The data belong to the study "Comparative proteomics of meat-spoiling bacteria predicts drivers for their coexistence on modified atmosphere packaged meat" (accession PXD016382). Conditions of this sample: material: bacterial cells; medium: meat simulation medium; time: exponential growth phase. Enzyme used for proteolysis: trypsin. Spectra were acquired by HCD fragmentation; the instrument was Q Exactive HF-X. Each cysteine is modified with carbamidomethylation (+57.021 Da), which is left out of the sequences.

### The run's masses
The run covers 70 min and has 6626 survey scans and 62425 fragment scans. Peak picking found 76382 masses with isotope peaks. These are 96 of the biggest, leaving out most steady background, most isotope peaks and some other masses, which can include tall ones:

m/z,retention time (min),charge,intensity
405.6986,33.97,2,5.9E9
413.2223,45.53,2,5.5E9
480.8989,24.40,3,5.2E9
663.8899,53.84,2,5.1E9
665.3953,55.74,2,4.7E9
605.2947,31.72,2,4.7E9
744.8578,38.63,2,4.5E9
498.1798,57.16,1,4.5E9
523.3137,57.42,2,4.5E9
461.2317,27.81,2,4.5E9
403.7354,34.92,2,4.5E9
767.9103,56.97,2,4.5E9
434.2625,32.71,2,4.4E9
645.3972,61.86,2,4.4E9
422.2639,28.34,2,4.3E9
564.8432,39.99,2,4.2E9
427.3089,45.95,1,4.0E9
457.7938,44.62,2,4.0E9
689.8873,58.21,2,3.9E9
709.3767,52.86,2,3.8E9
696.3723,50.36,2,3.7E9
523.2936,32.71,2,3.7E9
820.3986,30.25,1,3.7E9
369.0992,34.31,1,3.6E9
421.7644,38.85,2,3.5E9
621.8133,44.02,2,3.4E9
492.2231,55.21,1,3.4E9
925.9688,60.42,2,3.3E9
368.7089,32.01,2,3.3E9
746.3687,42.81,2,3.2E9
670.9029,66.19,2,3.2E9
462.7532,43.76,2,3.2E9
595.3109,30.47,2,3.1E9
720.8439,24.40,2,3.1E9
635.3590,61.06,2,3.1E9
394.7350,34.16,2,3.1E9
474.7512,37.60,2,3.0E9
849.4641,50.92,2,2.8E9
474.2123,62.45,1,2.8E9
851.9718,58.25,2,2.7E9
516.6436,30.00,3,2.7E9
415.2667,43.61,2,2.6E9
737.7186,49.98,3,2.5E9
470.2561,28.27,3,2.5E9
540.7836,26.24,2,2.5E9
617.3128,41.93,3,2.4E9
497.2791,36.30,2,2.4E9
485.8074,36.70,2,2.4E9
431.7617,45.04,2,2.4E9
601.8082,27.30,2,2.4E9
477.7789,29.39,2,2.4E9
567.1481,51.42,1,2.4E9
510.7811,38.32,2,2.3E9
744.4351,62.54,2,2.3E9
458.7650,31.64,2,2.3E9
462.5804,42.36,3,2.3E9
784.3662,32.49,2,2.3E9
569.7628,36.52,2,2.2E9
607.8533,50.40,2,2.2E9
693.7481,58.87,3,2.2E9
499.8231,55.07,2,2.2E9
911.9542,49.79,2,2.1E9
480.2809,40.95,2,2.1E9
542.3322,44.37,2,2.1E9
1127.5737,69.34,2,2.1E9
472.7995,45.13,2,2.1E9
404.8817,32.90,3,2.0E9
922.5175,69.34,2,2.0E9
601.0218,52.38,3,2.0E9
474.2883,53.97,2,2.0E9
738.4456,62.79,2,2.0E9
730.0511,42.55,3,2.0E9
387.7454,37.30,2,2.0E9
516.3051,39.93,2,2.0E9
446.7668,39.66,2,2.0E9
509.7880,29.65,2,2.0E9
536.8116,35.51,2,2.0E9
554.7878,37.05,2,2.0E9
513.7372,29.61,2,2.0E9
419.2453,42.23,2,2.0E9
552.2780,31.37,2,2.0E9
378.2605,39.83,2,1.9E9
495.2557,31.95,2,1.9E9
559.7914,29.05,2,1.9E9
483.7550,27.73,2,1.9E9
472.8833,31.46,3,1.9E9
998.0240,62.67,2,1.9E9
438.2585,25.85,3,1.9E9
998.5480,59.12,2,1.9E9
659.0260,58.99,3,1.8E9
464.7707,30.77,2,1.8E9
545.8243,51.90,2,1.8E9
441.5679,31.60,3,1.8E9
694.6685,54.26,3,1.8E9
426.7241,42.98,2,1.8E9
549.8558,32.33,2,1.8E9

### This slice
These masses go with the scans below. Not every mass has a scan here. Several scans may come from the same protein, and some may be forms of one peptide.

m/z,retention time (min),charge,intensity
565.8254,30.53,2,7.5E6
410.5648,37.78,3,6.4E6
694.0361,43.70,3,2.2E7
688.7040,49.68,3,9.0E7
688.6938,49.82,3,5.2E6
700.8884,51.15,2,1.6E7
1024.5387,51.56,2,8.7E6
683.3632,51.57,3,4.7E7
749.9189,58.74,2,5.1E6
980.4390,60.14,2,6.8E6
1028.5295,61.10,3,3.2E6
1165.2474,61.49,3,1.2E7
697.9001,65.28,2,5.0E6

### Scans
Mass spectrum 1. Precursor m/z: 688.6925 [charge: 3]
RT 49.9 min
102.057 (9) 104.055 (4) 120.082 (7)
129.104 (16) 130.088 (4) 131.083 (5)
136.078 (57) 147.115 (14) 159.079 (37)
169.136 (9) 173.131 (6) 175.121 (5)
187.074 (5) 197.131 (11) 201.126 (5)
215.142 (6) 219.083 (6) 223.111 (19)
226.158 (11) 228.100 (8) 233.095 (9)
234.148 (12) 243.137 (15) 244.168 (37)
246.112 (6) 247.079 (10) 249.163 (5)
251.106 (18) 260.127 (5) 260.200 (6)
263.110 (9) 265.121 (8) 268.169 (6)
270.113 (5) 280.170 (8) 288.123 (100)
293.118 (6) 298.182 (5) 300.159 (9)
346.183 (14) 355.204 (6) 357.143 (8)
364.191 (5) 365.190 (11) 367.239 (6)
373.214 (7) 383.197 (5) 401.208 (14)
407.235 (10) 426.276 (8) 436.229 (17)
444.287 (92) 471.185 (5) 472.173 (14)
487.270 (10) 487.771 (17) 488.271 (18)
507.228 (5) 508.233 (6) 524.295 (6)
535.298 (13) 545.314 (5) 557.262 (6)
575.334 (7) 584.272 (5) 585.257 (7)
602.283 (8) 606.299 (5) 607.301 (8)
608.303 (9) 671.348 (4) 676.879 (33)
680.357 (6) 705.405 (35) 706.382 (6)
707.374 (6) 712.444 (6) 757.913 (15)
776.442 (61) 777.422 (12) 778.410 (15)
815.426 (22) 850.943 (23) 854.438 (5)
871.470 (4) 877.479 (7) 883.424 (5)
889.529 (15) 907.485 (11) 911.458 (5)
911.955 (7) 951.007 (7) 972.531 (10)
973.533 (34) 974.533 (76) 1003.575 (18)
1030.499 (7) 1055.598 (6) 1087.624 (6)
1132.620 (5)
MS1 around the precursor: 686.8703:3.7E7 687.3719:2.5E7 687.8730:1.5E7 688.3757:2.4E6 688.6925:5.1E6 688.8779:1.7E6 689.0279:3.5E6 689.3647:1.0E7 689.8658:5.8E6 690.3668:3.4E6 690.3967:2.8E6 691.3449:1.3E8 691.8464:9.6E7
Suggested sequence: YSLADGSW[+15.9949]IAIRPSGTEPK (70%)
From: Phosphoglucomutase (RAK27_08770, A0AAW9K4Y3), if the peptide is right
Annotated peaks:
102.057,immonium E
129.104,y1-H2O
130.088,y1-NH3
136.078,immonium Y
147.115,y1
223.111,a2
226.158,y2-H2O
228.100,int(SGT-H2O)
233.095,b2-H2O
244.168,y2
246.112,int(SGT)
251.106,b2
270.113,int(GTE-H2O)
288.123,int(GTE)
300.159,int(LAD)
346.183,b3-H2O
355.204,y3-H2O
364.191,b3
373.214,y3
676.879,y12-H2O 2+
757.913,y14 2+
815.426,y15 2+
850.943,y16 2+
854.438,y8-NH3
871.470,y8
907.485,y17 2+
951.007,y18 2+
1055.598,y10

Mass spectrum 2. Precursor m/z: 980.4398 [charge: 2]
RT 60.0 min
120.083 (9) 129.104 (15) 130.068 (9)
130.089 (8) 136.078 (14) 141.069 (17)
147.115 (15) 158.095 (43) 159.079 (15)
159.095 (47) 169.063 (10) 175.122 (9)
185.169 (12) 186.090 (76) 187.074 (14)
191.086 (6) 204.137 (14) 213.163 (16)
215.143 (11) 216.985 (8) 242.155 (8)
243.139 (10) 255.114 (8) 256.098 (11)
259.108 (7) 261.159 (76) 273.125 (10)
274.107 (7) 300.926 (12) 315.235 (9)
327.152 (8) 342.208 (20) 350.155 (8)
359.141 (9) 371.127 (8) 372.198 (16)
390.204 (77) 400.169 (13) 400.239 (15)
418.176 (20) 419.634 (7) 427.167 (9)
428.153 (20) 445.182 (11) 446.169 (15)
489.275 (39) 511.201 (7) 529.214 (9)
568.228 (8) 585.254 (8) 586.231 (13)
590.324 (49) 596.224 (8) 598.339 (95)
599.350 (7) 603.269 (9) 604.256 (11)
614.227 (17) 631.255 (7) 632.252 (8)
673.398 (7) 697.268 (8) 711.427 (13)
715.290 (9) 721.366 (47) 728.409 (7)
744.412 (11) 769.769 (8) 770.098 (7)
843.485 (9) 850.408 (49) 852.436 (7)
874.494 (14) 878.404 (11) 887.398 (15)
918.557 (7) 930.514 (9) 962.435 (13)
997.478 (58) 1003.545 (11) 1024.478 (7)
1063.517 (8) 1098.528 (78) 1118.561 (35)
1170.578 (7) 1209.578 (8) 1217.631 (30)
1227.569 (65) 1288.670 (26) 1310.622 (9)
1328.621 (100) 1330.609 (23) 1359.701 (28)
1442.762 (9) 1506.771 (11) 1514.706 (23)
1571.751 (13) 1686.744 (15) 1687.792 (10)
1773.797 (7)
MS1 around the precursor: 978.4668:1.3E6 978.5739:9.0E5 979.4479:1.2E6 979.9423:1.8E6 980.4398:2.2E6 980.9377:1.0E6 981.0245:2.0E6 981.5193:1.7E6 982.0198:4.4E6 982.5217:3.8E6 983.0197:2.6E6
Suggested sequence: no reliable match

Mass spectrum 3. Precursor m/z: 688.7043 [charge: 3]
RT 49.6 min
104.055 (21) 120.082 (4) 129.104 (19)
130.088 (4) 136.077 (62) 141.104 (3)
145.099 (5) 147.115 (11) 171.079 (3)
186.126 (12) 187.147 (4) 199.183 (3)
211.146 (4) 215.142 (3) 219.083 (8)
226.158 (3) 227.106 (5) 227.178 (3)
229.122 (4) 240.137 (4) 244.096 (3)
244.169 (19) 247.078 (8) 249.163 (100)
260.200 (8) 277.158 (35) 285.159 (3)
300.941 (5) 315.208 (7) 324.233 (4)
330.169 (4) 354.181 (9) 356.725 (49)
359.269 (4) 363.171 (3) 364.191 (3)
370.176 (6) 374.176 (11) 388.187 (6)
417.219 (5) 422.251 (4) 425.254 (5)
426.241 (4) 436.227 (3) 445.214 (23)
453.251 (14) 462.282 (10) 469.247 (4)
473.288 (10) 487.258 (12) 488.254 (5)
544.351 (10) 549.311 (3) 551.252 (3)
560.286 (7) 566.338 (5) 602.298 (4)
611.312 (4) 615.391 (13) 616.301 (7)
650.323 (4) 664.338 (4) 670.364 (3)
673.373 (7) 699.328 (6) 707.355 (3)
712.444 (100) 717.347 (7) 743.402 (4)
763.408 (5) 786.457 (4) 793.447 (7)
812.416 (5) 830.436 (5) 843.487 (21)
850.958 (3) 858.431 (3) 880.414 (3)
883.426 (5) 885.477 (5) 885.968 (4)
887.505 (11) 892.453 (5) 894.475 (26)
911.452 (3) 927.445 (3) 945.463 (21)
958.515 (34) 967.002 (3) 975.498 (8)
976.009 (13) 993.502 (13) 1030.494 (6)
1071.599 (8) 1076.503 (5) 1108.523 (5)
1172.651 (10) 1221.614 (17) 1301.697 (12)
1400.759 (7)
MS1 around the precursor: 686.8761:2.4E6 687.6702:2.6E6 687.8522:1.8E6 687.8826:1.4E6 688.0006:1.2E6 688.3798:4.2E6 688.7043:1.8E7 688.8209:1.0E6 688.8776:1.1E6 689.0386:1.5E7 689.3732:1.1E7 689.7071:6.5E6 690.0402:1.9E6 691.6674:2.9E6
Suggested sequence: IYSDGKVETIDMPAANVLK (99%)
From: Phosphoglucomutase (RAK27_08770, A0AAW9K4Y3)
Annotated peaks:
104.055,immonium M
129.104,y1-H2O
130.088,y1-NH3
136.077,immonium Y
147.115,y1
186.126,int(GK)
187.147,int(TI-CO)
215.142,int(TI)
219.083,int(DM-CO)
229.122,int(VE)
240.137,int(PAA)
247.078,int(DM)
249.163,a2
260.200,y2
277.158,b2
285.159,int(ANV)
330.169,int(VET)
354.181,int(PAAN)
356.725,y7 2+
359.269,y3
364.191,b3
388.187,int(SDGK)
422.251,y8 2+
453.251,int(PAANV)
488.254,b9-H2O 2+
544.351,y5
566.338,int(PAANVL)
611.312,b11 2+
615.391,y6
664.338,b6
712.444,y7
763.408,b7
793.447,y15 2+
843.487,y8
850.958,y16 2+
885.477,y17-H2O 2+
885.968,y17-NH3 2+
892.453,b8
894.475,y17 2+
958.515,y9
967.002,y18-H2O 2+
975.498,b9-H2O
976.009,y18 2+
993.502,b9
1071.599,y10
1172.651,y11
1221.614,b11
1301.697,y12
1400.759,y13

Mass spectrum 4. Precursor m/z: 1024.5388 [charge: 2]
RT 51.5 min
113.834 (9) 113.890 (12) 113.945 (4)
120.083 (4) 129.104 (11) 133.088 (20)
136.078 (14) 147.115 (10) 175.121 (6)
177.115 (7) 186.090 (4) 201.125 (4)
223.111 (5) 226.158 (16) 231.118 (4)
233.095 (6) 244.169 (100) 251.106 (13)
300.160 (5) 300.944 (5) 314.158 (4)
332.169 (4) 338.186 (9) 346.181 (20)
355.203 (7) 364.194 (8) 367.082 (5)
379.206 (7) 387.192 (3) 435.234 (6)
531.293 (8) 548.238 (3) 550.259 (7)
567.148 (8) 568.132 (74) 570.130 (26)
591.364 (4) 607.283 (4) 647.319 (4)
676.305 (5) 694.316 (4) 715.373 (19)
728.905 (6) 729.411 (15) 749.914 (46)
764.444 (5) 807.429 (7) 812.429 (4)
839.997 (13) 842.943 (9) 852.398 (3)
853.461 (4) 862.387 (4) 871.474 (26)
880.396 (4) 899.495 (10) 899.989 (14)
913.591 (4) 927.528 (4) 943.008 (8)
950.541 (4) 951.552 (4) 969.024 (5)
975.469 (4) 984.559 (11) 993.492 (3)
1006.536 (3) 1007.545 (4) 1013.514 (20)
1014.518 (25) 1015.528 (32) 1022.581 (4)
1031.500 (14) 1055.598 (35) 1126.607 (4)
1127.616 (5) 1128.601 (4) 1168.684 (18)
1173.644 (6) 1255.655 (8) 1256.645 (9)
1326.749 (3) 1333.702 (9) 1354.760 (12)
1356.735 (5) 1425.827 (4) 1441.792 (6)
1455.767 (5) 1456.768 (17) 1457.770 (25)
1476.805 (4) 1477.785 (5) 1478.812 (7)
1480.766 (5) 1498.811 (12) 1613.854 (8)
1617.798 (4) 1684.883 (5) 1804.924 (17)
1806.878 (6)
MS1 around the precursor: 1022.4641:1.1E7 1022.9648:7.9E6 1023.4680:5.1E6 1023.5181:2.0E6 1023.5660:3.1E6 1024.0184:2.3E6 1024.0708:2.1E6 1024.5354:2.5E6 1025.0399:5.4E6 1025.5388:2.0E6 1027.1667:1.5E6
Suggested sequence: YSLADGSWIAIRPSGTEPK (99%)
From: Phosphoglucomutase (RAK27_08770, A0AAW9K4Y3)
Annotated peaks:
129.104,y1-H2O
136.078,immonium Y
147.115,y1
201.125,int(SL)
223.111,a2
226.158,y2-H2O
233.095,b2-H2O
244.169,y2
251.106,b2
300.160,int(LAD)
346.181,b3-H2O
355.203,y3-H2O
364.194,b3
387.192,int(SLAD)
435.234,b4
550.259,b5
607.283,b6
676.305,b7-H2O
694.316,b7
715.373,y7
749.914,y14 2+
807.429,y15 2+
842.943,y16 2+
852.398,a8
853.461,y8-H2O
862.387,b8-H2O
871.474,y8
880.396,b8
899.495,y17 2+
899.989,y17 2+ isotope
943.008,y18 2+
975.469,b9-H2O
984.559,y9
1015.528,prec-H2O 2+
1055.598,y10
1168.684,y11
1333.702,b12
1354.760,y12
1441.792,y13
1498.811,y14
1613.854,y15
1684.883,y16
1804.924,b17

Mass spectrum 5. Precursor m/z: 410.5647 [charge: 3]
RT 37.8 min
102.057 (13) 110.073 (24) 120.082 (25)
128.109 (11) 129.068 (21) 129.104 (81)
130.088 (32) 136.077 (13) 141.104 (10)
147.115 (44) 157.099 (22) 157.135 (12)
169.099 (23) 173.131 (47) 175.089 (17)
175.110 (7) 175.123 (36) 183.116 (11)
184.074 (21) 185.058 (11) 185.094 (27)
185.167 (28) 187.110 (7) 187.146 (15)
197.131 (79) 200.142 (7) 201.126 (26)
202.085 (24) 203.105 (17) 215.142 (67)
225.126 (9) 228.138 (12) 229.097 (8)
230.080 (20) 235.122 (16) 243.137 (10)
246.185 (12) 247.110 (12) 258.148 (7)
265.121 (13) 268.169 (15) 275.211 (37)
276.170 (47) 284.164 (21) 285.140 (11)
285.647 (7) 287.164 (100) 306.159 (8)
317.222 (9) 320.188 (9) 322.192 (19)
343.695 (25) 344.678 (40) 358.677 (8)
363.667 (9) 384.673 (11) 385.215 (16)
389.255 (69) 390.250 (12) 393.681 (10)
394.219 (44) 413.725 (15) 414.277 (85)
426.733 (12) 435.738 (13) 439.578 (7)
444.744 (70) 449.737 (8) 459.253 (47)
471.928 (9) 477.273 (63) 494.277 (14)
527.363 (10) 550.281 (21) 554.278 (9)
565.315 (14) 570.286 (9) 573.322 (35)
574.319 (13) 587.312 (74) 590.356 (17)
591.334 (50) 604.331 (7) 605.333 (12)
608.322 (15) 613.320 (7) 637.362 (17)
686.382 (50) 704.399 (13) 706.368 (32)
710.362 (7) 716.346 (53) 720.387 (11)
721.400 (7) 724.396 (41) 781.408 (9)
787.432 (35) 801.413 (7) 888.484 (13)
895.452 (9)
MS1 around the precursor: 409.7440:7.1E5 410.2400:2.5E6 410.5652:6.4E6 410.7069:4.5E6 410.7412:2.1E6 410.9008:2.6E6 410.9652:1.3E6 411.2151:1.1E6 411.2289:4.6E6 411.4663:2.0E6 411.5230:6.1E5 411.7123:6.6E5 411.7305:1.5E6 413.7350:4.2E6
Suggested sequence: EIVTTVQHFR (99%)
From: MupG family TIM beta-alpha barrel fold protein (RAK27_10210, A0AAW9JZI7)
Annotated peaks:
102.057,a1
110.073,immonium H
120.082,immonium F
175.123,y1
215.142,a2
225.126,b2-H2O
243.137,b2
285.647,y4-NH3 2+
322.192,y2
343.695,y5 2+
385.215,y6-H2O 2+
394.219,y6 2+
435.738,y7-H2O 2+
444.744,y7 2+
459.253,y3
494.277,y8 2+
570.286,y4-NH3
587.312,y4
686.382,y5
787.432,y6
888.484,y7

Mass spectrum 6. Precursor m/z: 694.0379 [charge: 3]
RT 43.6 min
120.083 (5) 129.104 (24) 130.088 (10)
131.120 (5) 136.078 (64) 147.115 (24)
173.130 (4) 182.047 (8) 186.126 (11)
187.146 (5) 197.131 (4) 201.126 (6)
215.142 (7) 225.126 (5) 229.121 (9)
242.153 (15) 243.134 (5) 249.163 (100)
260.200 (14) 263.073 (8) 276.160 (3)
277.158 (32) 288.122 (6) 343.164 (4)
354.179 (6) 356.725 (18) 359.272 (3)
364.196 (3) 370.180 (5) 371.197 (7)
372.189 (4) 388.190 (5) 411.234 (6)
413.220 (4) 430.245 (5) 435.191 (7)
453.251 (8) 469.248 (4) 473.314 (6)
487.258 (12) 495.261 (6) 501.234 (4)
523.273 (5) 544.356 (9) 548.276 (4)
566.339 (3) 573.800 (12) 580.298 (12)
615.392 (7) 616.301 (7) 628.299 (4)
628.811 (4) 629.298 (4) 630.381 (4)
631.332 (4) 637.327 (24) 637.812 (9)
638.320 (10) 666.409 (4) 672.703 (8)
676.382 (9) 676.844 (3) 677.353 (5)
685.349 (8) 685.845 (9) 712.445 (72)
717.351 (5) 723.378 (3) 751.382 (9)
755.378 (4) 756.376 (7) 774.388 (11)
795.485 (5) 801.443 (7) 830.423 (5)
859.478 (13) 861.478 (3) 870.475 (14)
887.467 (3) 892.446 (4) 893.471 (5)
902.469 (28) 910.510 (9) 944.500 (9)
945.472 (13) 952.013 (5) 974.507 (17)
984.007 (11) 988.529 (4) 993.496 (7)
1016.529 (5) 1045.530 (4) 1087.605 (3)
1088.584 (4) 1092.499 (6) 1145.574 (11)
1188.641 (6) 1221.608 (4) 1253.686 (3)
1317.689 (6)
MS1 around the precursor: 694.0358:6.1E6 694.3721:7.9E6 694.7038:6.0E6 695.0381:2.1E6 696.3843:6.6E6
Relative to scan 3, the neutral mass is about 16.00 Da heavier. Shared peaks include that scan's b11, y1, y2, y3, y5, y6, y7 and y7 2+. Moved by the same mass, divided by the ion's charge: scan 3's y8 to 859.478, y8 2+ to 430.245, y9 to 974.507, y10 to 1087.605, y11 to 1188.641.
Suggested sequence: IYSDGKVETIDM[+15.9949]PAANVLK (99%)
From: Phosphoglucomutase (RAK27_08770, A0AAW9K4Y3)
Annotated peaks:
129.104,y1-H2O
130.088,y1-NH3
136.078,immonium Y
147.115,y1
186.126,int(GK)
187.146,int(TI-CO)
197.131,int(TI-H2O)
201.126,int(VE-CO)
215.142,int(TI)
229.121,int(VE)
249.163,a2
260.200,y2
263.073,int(DM[+15.9949])
277.158,b2
354.179,int(PAAN)
356.725,y7 2+
359.272,y3
364.196,b3
388.190,int(SDGK)
430.245,y8 2+
453.251,int(PAANV)
473.314,y4
544.356,y5
566.339,int(PAANVL)
615.392,y6
672.703,prec-CH4SO 3+
712.445,y7
795.485,y8-CH4SO
801.443,y15 2+
859.478,y8
870.475,y17-CH4SO 2+
892.446,b8
893.471,y17-H2O 2+
902.469,y17 2+
910.510,y9-CH4SO
974.507,y9
984.007,y18 2+
993.496,b9
1087.605,y10
1088.584,b10-H2O
1188.641,y11
1221.608,b11
1253.686,y12-CH4SO
1317.689,y12

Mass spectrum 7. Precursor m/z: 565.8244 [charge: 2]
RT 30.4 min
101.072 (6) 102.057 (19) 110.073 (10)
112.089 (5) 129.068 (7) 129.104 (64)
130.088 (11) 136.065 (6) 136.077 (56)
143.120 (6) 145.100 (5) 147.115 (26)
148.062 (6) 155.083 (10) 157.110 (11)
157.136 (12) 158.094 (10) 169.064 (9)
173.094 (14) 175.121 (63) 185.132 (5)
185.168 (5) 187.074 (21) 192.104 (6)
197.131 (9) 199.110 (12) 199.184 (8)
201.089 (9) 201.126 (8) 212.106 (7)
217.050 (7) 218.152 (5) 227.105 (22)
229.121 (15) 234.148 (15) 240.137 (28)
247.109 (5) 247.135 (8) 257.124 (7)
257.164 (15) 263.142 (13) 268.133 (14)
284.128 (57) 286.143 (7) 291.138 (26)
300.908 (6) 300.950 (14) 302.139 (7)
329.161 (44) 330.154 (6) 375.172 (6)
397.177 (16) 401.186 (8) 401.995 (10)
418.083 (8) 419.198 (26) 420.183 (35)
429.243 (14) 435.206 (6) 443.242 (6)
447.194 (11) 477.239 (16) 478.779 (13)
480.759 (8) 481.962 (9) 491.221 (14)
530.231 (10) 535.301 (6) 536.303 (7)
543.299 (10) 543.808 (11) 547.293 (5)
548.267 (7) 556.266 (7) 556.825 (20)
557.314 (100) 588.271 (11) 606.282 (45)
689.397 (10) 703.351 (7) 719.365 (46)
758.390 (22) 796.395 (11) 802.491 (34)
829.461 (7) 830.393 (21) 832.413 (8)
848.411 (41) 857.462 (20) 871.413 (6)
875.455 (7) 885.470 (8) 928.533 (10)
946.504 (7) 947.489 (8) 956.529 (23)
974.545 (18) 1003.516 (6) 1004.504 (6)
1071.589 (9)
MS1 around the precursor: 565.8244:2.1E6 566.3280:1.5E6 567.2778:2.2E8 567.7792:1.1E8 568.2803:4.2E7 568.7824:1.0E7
Suggested sequence: RGDITSQVVR (99%)
From: MupG family TIM beta-alpha barrel fold protein (RAK27_10210, A0AAW9JZI7)
Annotated peaks:
101.072,immonium Q
112.089,immonium R-NH3
157.110,y1-H2O
158.094,y1-NH3
175.121,y1
257.164,y2-NH3
263.142,b5-H2O 2+
286.143,int(GDI)
329.161,b3
543.299,b5
556.825,prec-H2O 2+
557.314,prec-NH3 2+
689.397,y6
758.390,b7
802.491,y7
829.461,a8
857.462,b8
928.533,a9
956.529,b9
974.545,y9

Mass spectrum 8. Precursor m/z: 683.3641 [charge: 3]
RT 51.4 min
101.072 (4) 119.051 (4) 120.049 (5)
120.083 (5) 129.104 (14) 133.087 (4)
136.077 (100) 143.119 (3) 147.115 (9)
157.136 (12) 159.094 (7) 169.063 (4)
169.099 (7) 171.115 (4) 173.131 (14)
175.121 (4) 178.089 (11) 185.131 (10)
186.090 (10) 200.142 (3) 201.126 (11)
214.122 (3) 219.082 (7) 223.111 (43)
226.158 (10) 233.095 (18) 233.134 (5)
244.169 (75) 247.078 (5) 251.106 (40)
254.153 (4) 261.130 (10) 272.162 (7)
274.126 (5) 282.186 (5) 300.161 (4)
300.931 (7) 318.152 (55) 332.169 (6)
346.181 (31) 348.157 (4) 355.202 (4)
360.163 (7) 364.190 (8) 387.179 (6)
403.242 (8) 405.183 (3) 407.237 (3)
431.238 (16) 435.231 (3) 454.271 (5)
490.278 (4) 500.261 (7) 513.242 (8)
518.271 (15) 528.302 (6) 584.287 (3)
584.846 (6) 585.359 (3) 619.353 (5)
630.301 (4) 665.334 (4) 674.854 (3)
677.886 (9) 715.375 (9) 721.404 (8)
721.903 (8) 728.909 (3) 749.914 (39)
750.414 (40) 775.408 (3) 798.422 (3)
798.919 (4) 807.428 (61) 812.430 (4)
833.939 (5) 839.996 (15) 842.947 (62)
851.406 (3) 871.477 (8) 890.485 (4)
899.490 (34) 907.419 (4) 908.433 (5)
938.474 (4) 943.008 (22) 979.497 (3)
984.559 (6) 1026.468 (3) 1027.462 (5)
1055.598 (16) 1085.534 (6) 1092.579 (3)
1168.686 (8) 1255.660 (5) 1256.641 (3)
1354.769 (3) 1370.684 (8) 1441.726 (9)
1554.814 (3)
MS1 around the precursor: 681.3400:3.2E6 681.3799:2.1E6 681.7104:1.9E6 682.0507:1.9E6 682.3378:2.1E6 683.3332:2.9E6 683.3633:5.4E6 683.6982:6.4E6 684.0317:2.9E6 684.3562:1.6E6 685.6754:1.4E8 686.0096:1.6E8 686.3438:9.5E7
The same neutral mass as scan 4, at another charge and at about the same time. Shared peaks include scan 4's y10, y11, y12, y14 2+, y15 2+, y16 2+, y17 2+ and y18 2+.
Suggested sequence: YSLADGSWIAIRPSGTEPK (99%)
From: Phosphoglucomutase (RAK27_08770, A0AAW9K4Y3)
Annotated peaks:
129.104,y1-H2O
136.077,immonium Y
147.115,y1
157.136,int(LA-CO)
159.094,immonium W
173.131,int(SL-CO)
185.131,int(LA)
201.126,int(SL)
223.111,a2
226.158,y2-H2O
233.095,b2-H2O
244.169,y2
251.106,b2
254.153,int(SLA-H2O)
272.162,int(SLA)
300.161,int(LAD)
346.181,b3-H2O
355.202,y3-H2O
364.190,b3
407.237,a4
435.231,b4
528.302,y10 2+
584.846,y11 2+
677.886,y12 2+
715.375,y7
721.404,y13 2+
721.903,y13 2+ isotope
749.914,y14 2+
750.414,y14 2+ isotope
798.422,y15-H2O 2+
798.919,y15-NH3 2+
807.428,y15 2+
833.939,y16-H2O 2+
842.947,y16 2+
871.477,y8
890.485,y17-H2O 2+
899.490,y17 2+
943.008,y18 2+
984.559,y9
1055.598,y10
1168.686,y11
1354.769,y12

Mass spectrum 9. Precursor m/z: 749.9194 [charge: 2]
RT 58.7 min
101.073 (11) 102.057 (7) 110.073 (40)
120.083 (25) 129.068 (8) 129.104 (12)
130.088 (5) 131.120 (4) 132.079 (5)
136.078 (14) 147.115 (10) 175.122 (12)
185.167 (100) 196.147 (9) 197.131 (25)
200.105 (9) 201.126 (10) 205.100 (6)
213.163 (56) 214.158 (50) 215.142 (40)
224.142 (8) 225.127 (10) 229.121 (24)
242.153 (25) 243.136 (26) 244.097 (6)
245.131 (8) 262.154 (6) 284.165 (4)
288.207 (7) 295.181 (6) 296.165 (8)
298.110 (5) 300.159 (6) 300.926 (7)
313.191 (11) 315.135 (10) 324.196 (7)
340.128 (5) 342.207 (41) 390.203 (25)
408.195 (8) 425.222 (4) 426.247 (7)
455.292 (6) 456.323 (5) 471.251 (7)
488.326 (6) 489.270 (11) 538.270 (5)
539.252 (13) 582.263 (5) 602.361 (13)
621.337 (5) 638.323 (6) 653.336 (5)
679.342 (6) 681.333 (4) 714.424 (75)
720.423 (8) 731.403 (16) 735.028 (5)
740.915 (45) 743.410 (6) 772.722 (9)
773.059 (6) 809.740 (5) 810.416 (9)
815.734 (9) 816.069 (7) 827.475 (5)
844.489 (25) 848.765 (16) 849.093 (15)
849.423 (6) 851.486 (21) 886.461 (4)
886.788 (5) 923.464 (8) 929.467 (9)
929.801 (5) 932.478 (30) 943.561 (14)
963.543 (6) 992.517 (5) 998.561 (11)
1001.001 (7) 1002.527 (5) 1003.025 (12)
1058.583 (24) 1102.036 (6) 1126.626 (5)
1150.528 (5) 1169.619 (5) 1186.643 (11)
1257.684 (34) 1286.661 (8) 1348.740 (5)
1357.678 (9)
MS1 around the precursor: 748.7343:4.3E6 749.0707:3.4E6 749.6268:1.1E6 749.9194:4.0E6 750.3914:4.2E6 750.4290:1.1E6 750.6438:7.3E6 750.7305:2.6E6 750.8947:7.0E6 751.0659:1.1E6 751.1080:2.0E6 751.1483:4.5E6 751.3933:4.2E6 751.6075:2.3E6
Suggested sequence: QIAQDVLELVGGEK (99%)
From: PTS system sucrose-specific EIIBCA component (RAK27_10080, A0AAW9JWL4)
Annotated peaks:
101.073,a1
102.057,immonium E
129.104,y1-H2O
130.088,y1-NH3
147.115,y1
214.158,a2
224.142,b2-H2O
225.127,b2-NH3
242.153,b2
244.097,int(GGE)
295.181,b3-H2O
296.165,b3-NH3
313.191,b3
315.135,int(AQD)
324.196,int(VLE-H2O)
342.207,int(VLE)
390.203,y4
455.292,int(VLEL)
489.270,y5
538.270,b5-H2O
539.252,b5-NH3
602.361,y6
638.323,b6-NH3
731.403,y7
740.915,prec-H2O 2+
844.489,y8
943.561,y9
1058.583,y10
1169.619,y11-NH3
1186.643,y11
1257.684,y12

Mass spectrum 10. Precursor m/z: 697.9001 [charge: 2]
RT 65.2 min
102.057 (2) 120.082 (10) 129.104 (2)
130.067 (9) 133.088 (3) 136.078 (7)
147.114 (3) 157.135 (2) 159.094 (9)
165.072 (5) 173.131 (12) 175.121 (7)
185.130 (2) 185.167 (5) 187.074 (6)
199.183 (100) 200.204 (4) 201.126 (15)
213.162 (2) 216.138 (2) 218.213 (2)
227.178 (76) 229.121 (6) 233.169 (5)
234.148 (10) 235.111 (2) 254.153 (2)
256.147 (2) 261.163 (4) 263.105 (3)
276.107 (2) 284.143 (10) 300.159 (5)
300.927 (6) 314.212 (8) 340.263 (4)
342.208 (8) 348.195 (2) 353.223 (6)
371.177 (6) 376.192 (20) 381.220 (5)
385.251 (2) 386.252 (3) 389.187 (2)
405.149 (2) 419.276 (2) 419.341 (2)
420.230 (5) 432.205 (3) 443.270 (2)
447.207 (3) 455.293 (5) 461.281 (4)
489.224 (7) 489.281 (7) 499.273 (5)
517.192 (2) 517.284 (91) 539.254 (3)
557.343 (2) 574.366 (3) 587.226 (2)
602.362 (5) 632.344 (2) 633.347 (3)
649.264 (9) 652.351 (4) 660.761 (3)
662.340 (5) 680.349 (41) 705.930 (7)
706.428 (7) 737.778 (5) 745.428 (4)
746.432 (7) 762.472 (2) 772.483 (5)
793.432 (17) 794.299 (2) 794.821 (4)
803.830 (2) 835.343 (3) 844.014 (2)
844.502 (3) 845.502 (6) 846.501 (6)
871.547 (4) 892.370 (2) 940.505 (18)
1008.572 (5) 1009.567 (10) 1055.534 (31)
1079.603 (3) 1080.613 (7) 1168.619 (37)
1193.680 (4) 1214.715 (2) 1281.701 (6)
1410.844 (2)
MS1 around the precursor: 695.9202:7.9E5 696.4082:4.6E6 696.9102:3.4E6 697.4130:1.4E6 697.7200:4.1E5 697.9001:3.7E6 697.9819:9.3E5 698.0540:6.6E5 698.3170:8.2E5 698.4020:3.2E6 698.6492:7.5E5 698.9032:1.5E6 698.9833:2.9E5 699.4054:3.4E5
Suggested sequence: ILLDFIYPWSK (99%)
From: MupG family TIM beta-alpha barrel fold protein (RAK27_10210, A0AAW9JZI7)
Annotated peaks:
120.082,immonium F
129.104,y1-H2O
136.078,immonium Y
147.114,y1
159.094,immonium W
199.183,a2
216.138,y2-H2O
227.178,b2
229.121,int(LD)
233.169,int(FI-CO)
234.148,y2
235.111,int(DF-CO)
256.147,int(PW-CO)
261.163,int(FI)
263.105,int(DF)
284.143,int(PW)
340.263,b3
342.208,int(LLD)
371.177,int(PWS)
376.192,int(LDF)
420.230,y3
447.207,int(YPW)
455.293,b4
489.281,int(LLDF)
499.273,y4-H2O
517.284,y4
539.254,int(DFIY)
574.366,a5
602.362,b5
632.344,y10-H2O 2+
662.340,y5-H2O
680.349,y5
793.432,y6
940.505,y7
1055.534,y8
1168.619,y9
1281.701,y10
Further peaks fit a co-eluting peptide: SILAYVLDQTLR, charge 2, m/z 696.41; its peaks: y1 175.121, b2 201.126, b3 314.212, b4 385.251, y6 745.428, y7 844.502

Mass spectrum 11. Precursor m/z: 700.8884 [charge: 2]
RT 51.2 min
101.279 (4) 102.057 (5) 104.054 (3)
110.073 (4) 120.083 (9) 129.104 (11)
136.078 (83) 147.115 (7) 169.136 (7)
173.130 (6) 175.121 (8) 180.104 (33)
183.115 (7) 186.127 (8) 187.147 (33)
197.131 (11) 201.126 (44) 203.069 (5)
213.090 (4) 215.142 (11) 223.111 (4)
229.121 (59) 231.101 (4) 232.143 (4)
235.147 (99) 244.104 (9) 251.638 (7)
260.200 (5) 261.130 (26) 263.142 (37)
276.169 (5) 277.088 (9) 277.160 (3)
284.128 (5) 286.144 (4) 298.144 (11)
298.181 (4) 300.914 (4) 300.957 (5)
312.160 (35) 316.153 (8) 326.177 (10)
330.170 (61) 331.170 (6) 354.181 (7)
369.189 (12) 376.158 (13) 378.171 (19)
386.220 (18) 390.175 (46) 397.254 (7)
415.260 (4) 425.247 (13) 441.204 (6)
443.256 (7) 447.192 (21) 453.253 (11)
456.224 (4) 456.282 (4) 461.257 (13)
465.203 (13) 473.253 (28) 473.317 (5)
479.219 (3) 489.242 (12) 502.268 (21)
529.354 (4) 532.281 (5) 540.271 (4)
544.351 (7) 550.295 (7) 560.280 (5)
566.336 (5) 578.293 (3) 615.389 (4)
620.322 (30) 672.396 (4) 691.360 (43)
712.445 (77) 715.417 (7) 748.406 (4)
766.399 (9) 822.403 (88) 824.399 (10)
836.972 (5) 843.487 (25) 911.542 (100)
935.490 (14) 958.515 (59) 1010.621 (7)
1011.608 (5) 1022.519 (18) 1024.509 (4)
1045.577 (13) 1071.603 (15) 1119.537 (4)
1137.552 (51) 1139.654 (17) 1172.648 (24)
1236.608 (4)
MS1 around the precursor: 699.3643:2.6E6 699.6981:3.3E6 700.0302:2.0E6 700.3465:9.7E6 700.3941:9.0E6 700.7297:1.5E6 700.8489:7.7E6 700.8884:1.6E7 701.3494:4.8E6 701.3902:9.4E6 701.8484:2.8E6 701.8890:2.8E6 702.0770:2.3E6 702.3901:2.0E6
Compared with scan 3, the neutral mass is about 663.33 Da lighter. Recurring here: that scan's y2, y5, y6, y7, y8, y9, y10 and y11. Moved by the same mass: that scan's b8 to 229.121 (b2 here), b9 to 330.170 (b3 here).
Suggested sequence: VETIDMPAANVLK (99%)
From: Phosphoglucomutase (RAK27_08770, A0AAW9K4Y3)
Annotated peaks:
102.057,immonium E
104.054,immonium M
129.104,y1-H2O
147.115,y1
201.126,a2
229.121,b2
260.200,y2
312.160,b3-H2O
330.170,b3
354.181,int(PAAN)
415.260,a4
425.247,b4-H2O
443.256,b4
453.253,int(PAANV)
473.317,y4
540.271,b5-H2O
544.351,y5
566.336,int(PAANVL)
615.389,y6
712.445,y7
843.487,y8
958.515,y9
1071.603,y10
1172.648,y11
Further peaks fit a co-eluting peptide: YVDSIMAFSPNR, charge 2, m/z 700.34; its peaks: y1 175.121, b2 263.142, b3 378.171, y3 386.220, b4 465.203, y4 473.253, b5 578.293, y5 620.322, y6 691.360, y7 822.403, y8 935.490, y9 1022.519, y10 1137.552

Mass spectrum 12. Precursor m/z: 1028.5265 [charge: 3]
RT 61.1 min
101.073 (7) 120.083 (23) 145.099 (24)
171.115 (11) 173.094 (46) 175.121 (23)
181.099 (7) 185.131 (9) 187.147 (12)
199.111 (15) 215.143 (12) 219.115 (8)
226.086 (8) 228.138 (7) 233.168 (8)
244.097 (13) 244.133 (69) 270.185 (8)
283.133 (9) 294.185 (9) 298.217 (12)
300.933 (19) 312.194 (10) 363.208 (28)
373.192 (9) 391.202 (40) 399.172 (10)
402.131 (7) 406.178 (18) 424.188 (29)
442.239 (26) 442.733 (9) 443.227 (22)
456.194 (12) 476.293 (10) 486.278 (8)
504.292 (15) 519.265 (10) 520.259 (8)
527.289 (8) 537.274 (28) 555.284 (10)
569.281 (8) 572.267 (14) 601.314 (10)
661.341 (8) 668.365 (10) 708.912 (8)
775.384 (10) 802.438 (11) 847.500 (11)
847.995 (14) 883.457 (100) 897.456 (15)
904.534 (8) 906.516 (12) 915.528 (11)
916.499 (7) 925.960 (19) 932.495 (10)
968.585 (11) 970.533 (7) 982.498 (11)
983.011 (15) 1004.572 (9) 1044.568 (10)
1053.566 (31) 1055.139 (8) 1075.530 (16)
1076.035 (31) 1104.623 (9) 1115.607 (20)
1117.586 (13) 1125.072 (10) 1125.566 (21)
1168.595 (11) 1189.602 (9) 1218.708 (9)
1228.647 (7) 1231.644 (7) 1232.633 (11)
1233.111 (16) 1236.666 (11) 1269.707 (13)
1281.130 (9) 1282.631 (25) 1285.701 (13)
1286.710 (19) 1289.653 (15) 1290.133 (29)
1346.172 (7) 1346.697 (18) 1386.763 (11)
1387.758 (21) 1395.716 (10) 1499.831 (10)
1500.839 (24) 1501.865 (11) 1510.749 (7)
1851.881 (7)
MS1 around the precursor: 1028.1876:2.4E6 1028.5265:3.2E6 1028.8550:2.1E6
Suggested sequence: TAAFINSQVGEIGPWDINDGLPTLEMHR with an M+2 precursor (95%)
From: MupG family TIM beta-alpha barrel fold protein (RAK27_10210, A0AAW9JZI7)
Annotated peaks:
101.073,immonium Q
120.083,immonium F
145.099,a2
173.094,b2
175.121,y1
244.133,b3
294.185,int(LPT-H2O)
312.194,int(LPT)
363.208,a4
373.192,b4-H2O
391.202,b4
399.172,int(PWD)
442.239,y7 2+
443.227,y3
456.194,int(GPWD)
476.293,a5
486.278,b5-H2O
504.292,b5
527.289,y9 2+
572.267,y4
601.314,b6-NH3
883.457,y7
897.456,y15 2+
925.960,y16 2+
932.495,b9
982.498,y17 2+
1053.566,y9
1075.530,y19 2+
1076.035,y19 2+ isotope
1125.072,y20 2+
1125.566,y20 2+ isotope
1168.595,y10
1231.644,b12
1232.633,y22 2+
1281.130,y23-NH3 2+
1282.631,y11
1289.653,y23 2+
1346.172,y24 2+
1395.716,y12
1510.749,y13

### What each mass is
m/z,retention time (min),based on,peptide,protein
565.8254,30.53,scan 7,RGDITSQVVR,MupG family TIM beta-alpha barrel fold protein (A0AAW9JZI7)
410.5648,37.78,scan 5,EIVTTVQHFR,MupG family TIM beta-alpha barrel fold protein (A0AAW9JZI7)
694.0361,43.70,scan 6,IYSDGKVETIDM[+15.9949]PAANVLK,Phosphoglucomutase (A0AAW9K4Y3)
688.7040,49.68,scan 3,IYSDGKVETIDMPAANVLK,Phosphoglucomutase (A0AAW9K4Y3)
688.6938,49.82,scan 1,YSLADGSW[+15.9949]IAIRPSGTEPK (uncertain),"Phosphoglucomutase (A0AAW9K4Y3), if the peptide is right"
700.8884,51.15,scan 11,VETIDMPAANVLK,Phosphoglucomutase (A0AAW9K4Y3)
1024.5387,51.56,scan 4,YSLADGSWIAIRPSGTEPK,Phosphoglucomutase (A0AAW9K4Y3)
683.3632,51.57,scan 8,YSLADGSWIAIRPSGTEPK,Phosphoglucomutase (A0AAW9K4Y3)
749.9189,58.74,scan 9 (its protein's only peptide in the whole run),QIAQDVLELVGGEK,PTS system sucrose-specific EIIBCA component (A0AAW9JWL4) (rests on one peptide)
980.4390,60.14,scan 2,unassigned,-
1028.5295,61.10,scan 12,TAAFINSQVGEIGPWDINDGLPTLEMHR with an M+2 precursor,MupG family TIM beta-alpha barrel fold protein (A0AAW9JZI7)
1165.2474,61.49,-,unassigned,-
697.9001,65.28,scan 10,ILLDFIYPWSK,MupG family TIM beta-alpha barrel fold protein (A0AAW9JZI7)

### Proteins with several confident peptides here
- Scans 3, 4, 6, 8 and 11: 3 peptides of Phosphoglucomutase (RAK27_08770, A0AAW9K4Y3). These scans cover residues 506-543 of its 575 residues. Scan 1 may belong here too.
- Scans 5, 7, 10 and 12: 4 peptides of MupG family TIM beta-alpha barrel fold protein (RAK27_10210, A0AAW9JZI7). These scans cover residues 176-203, 262-281 and 346-356 of its 362 residues.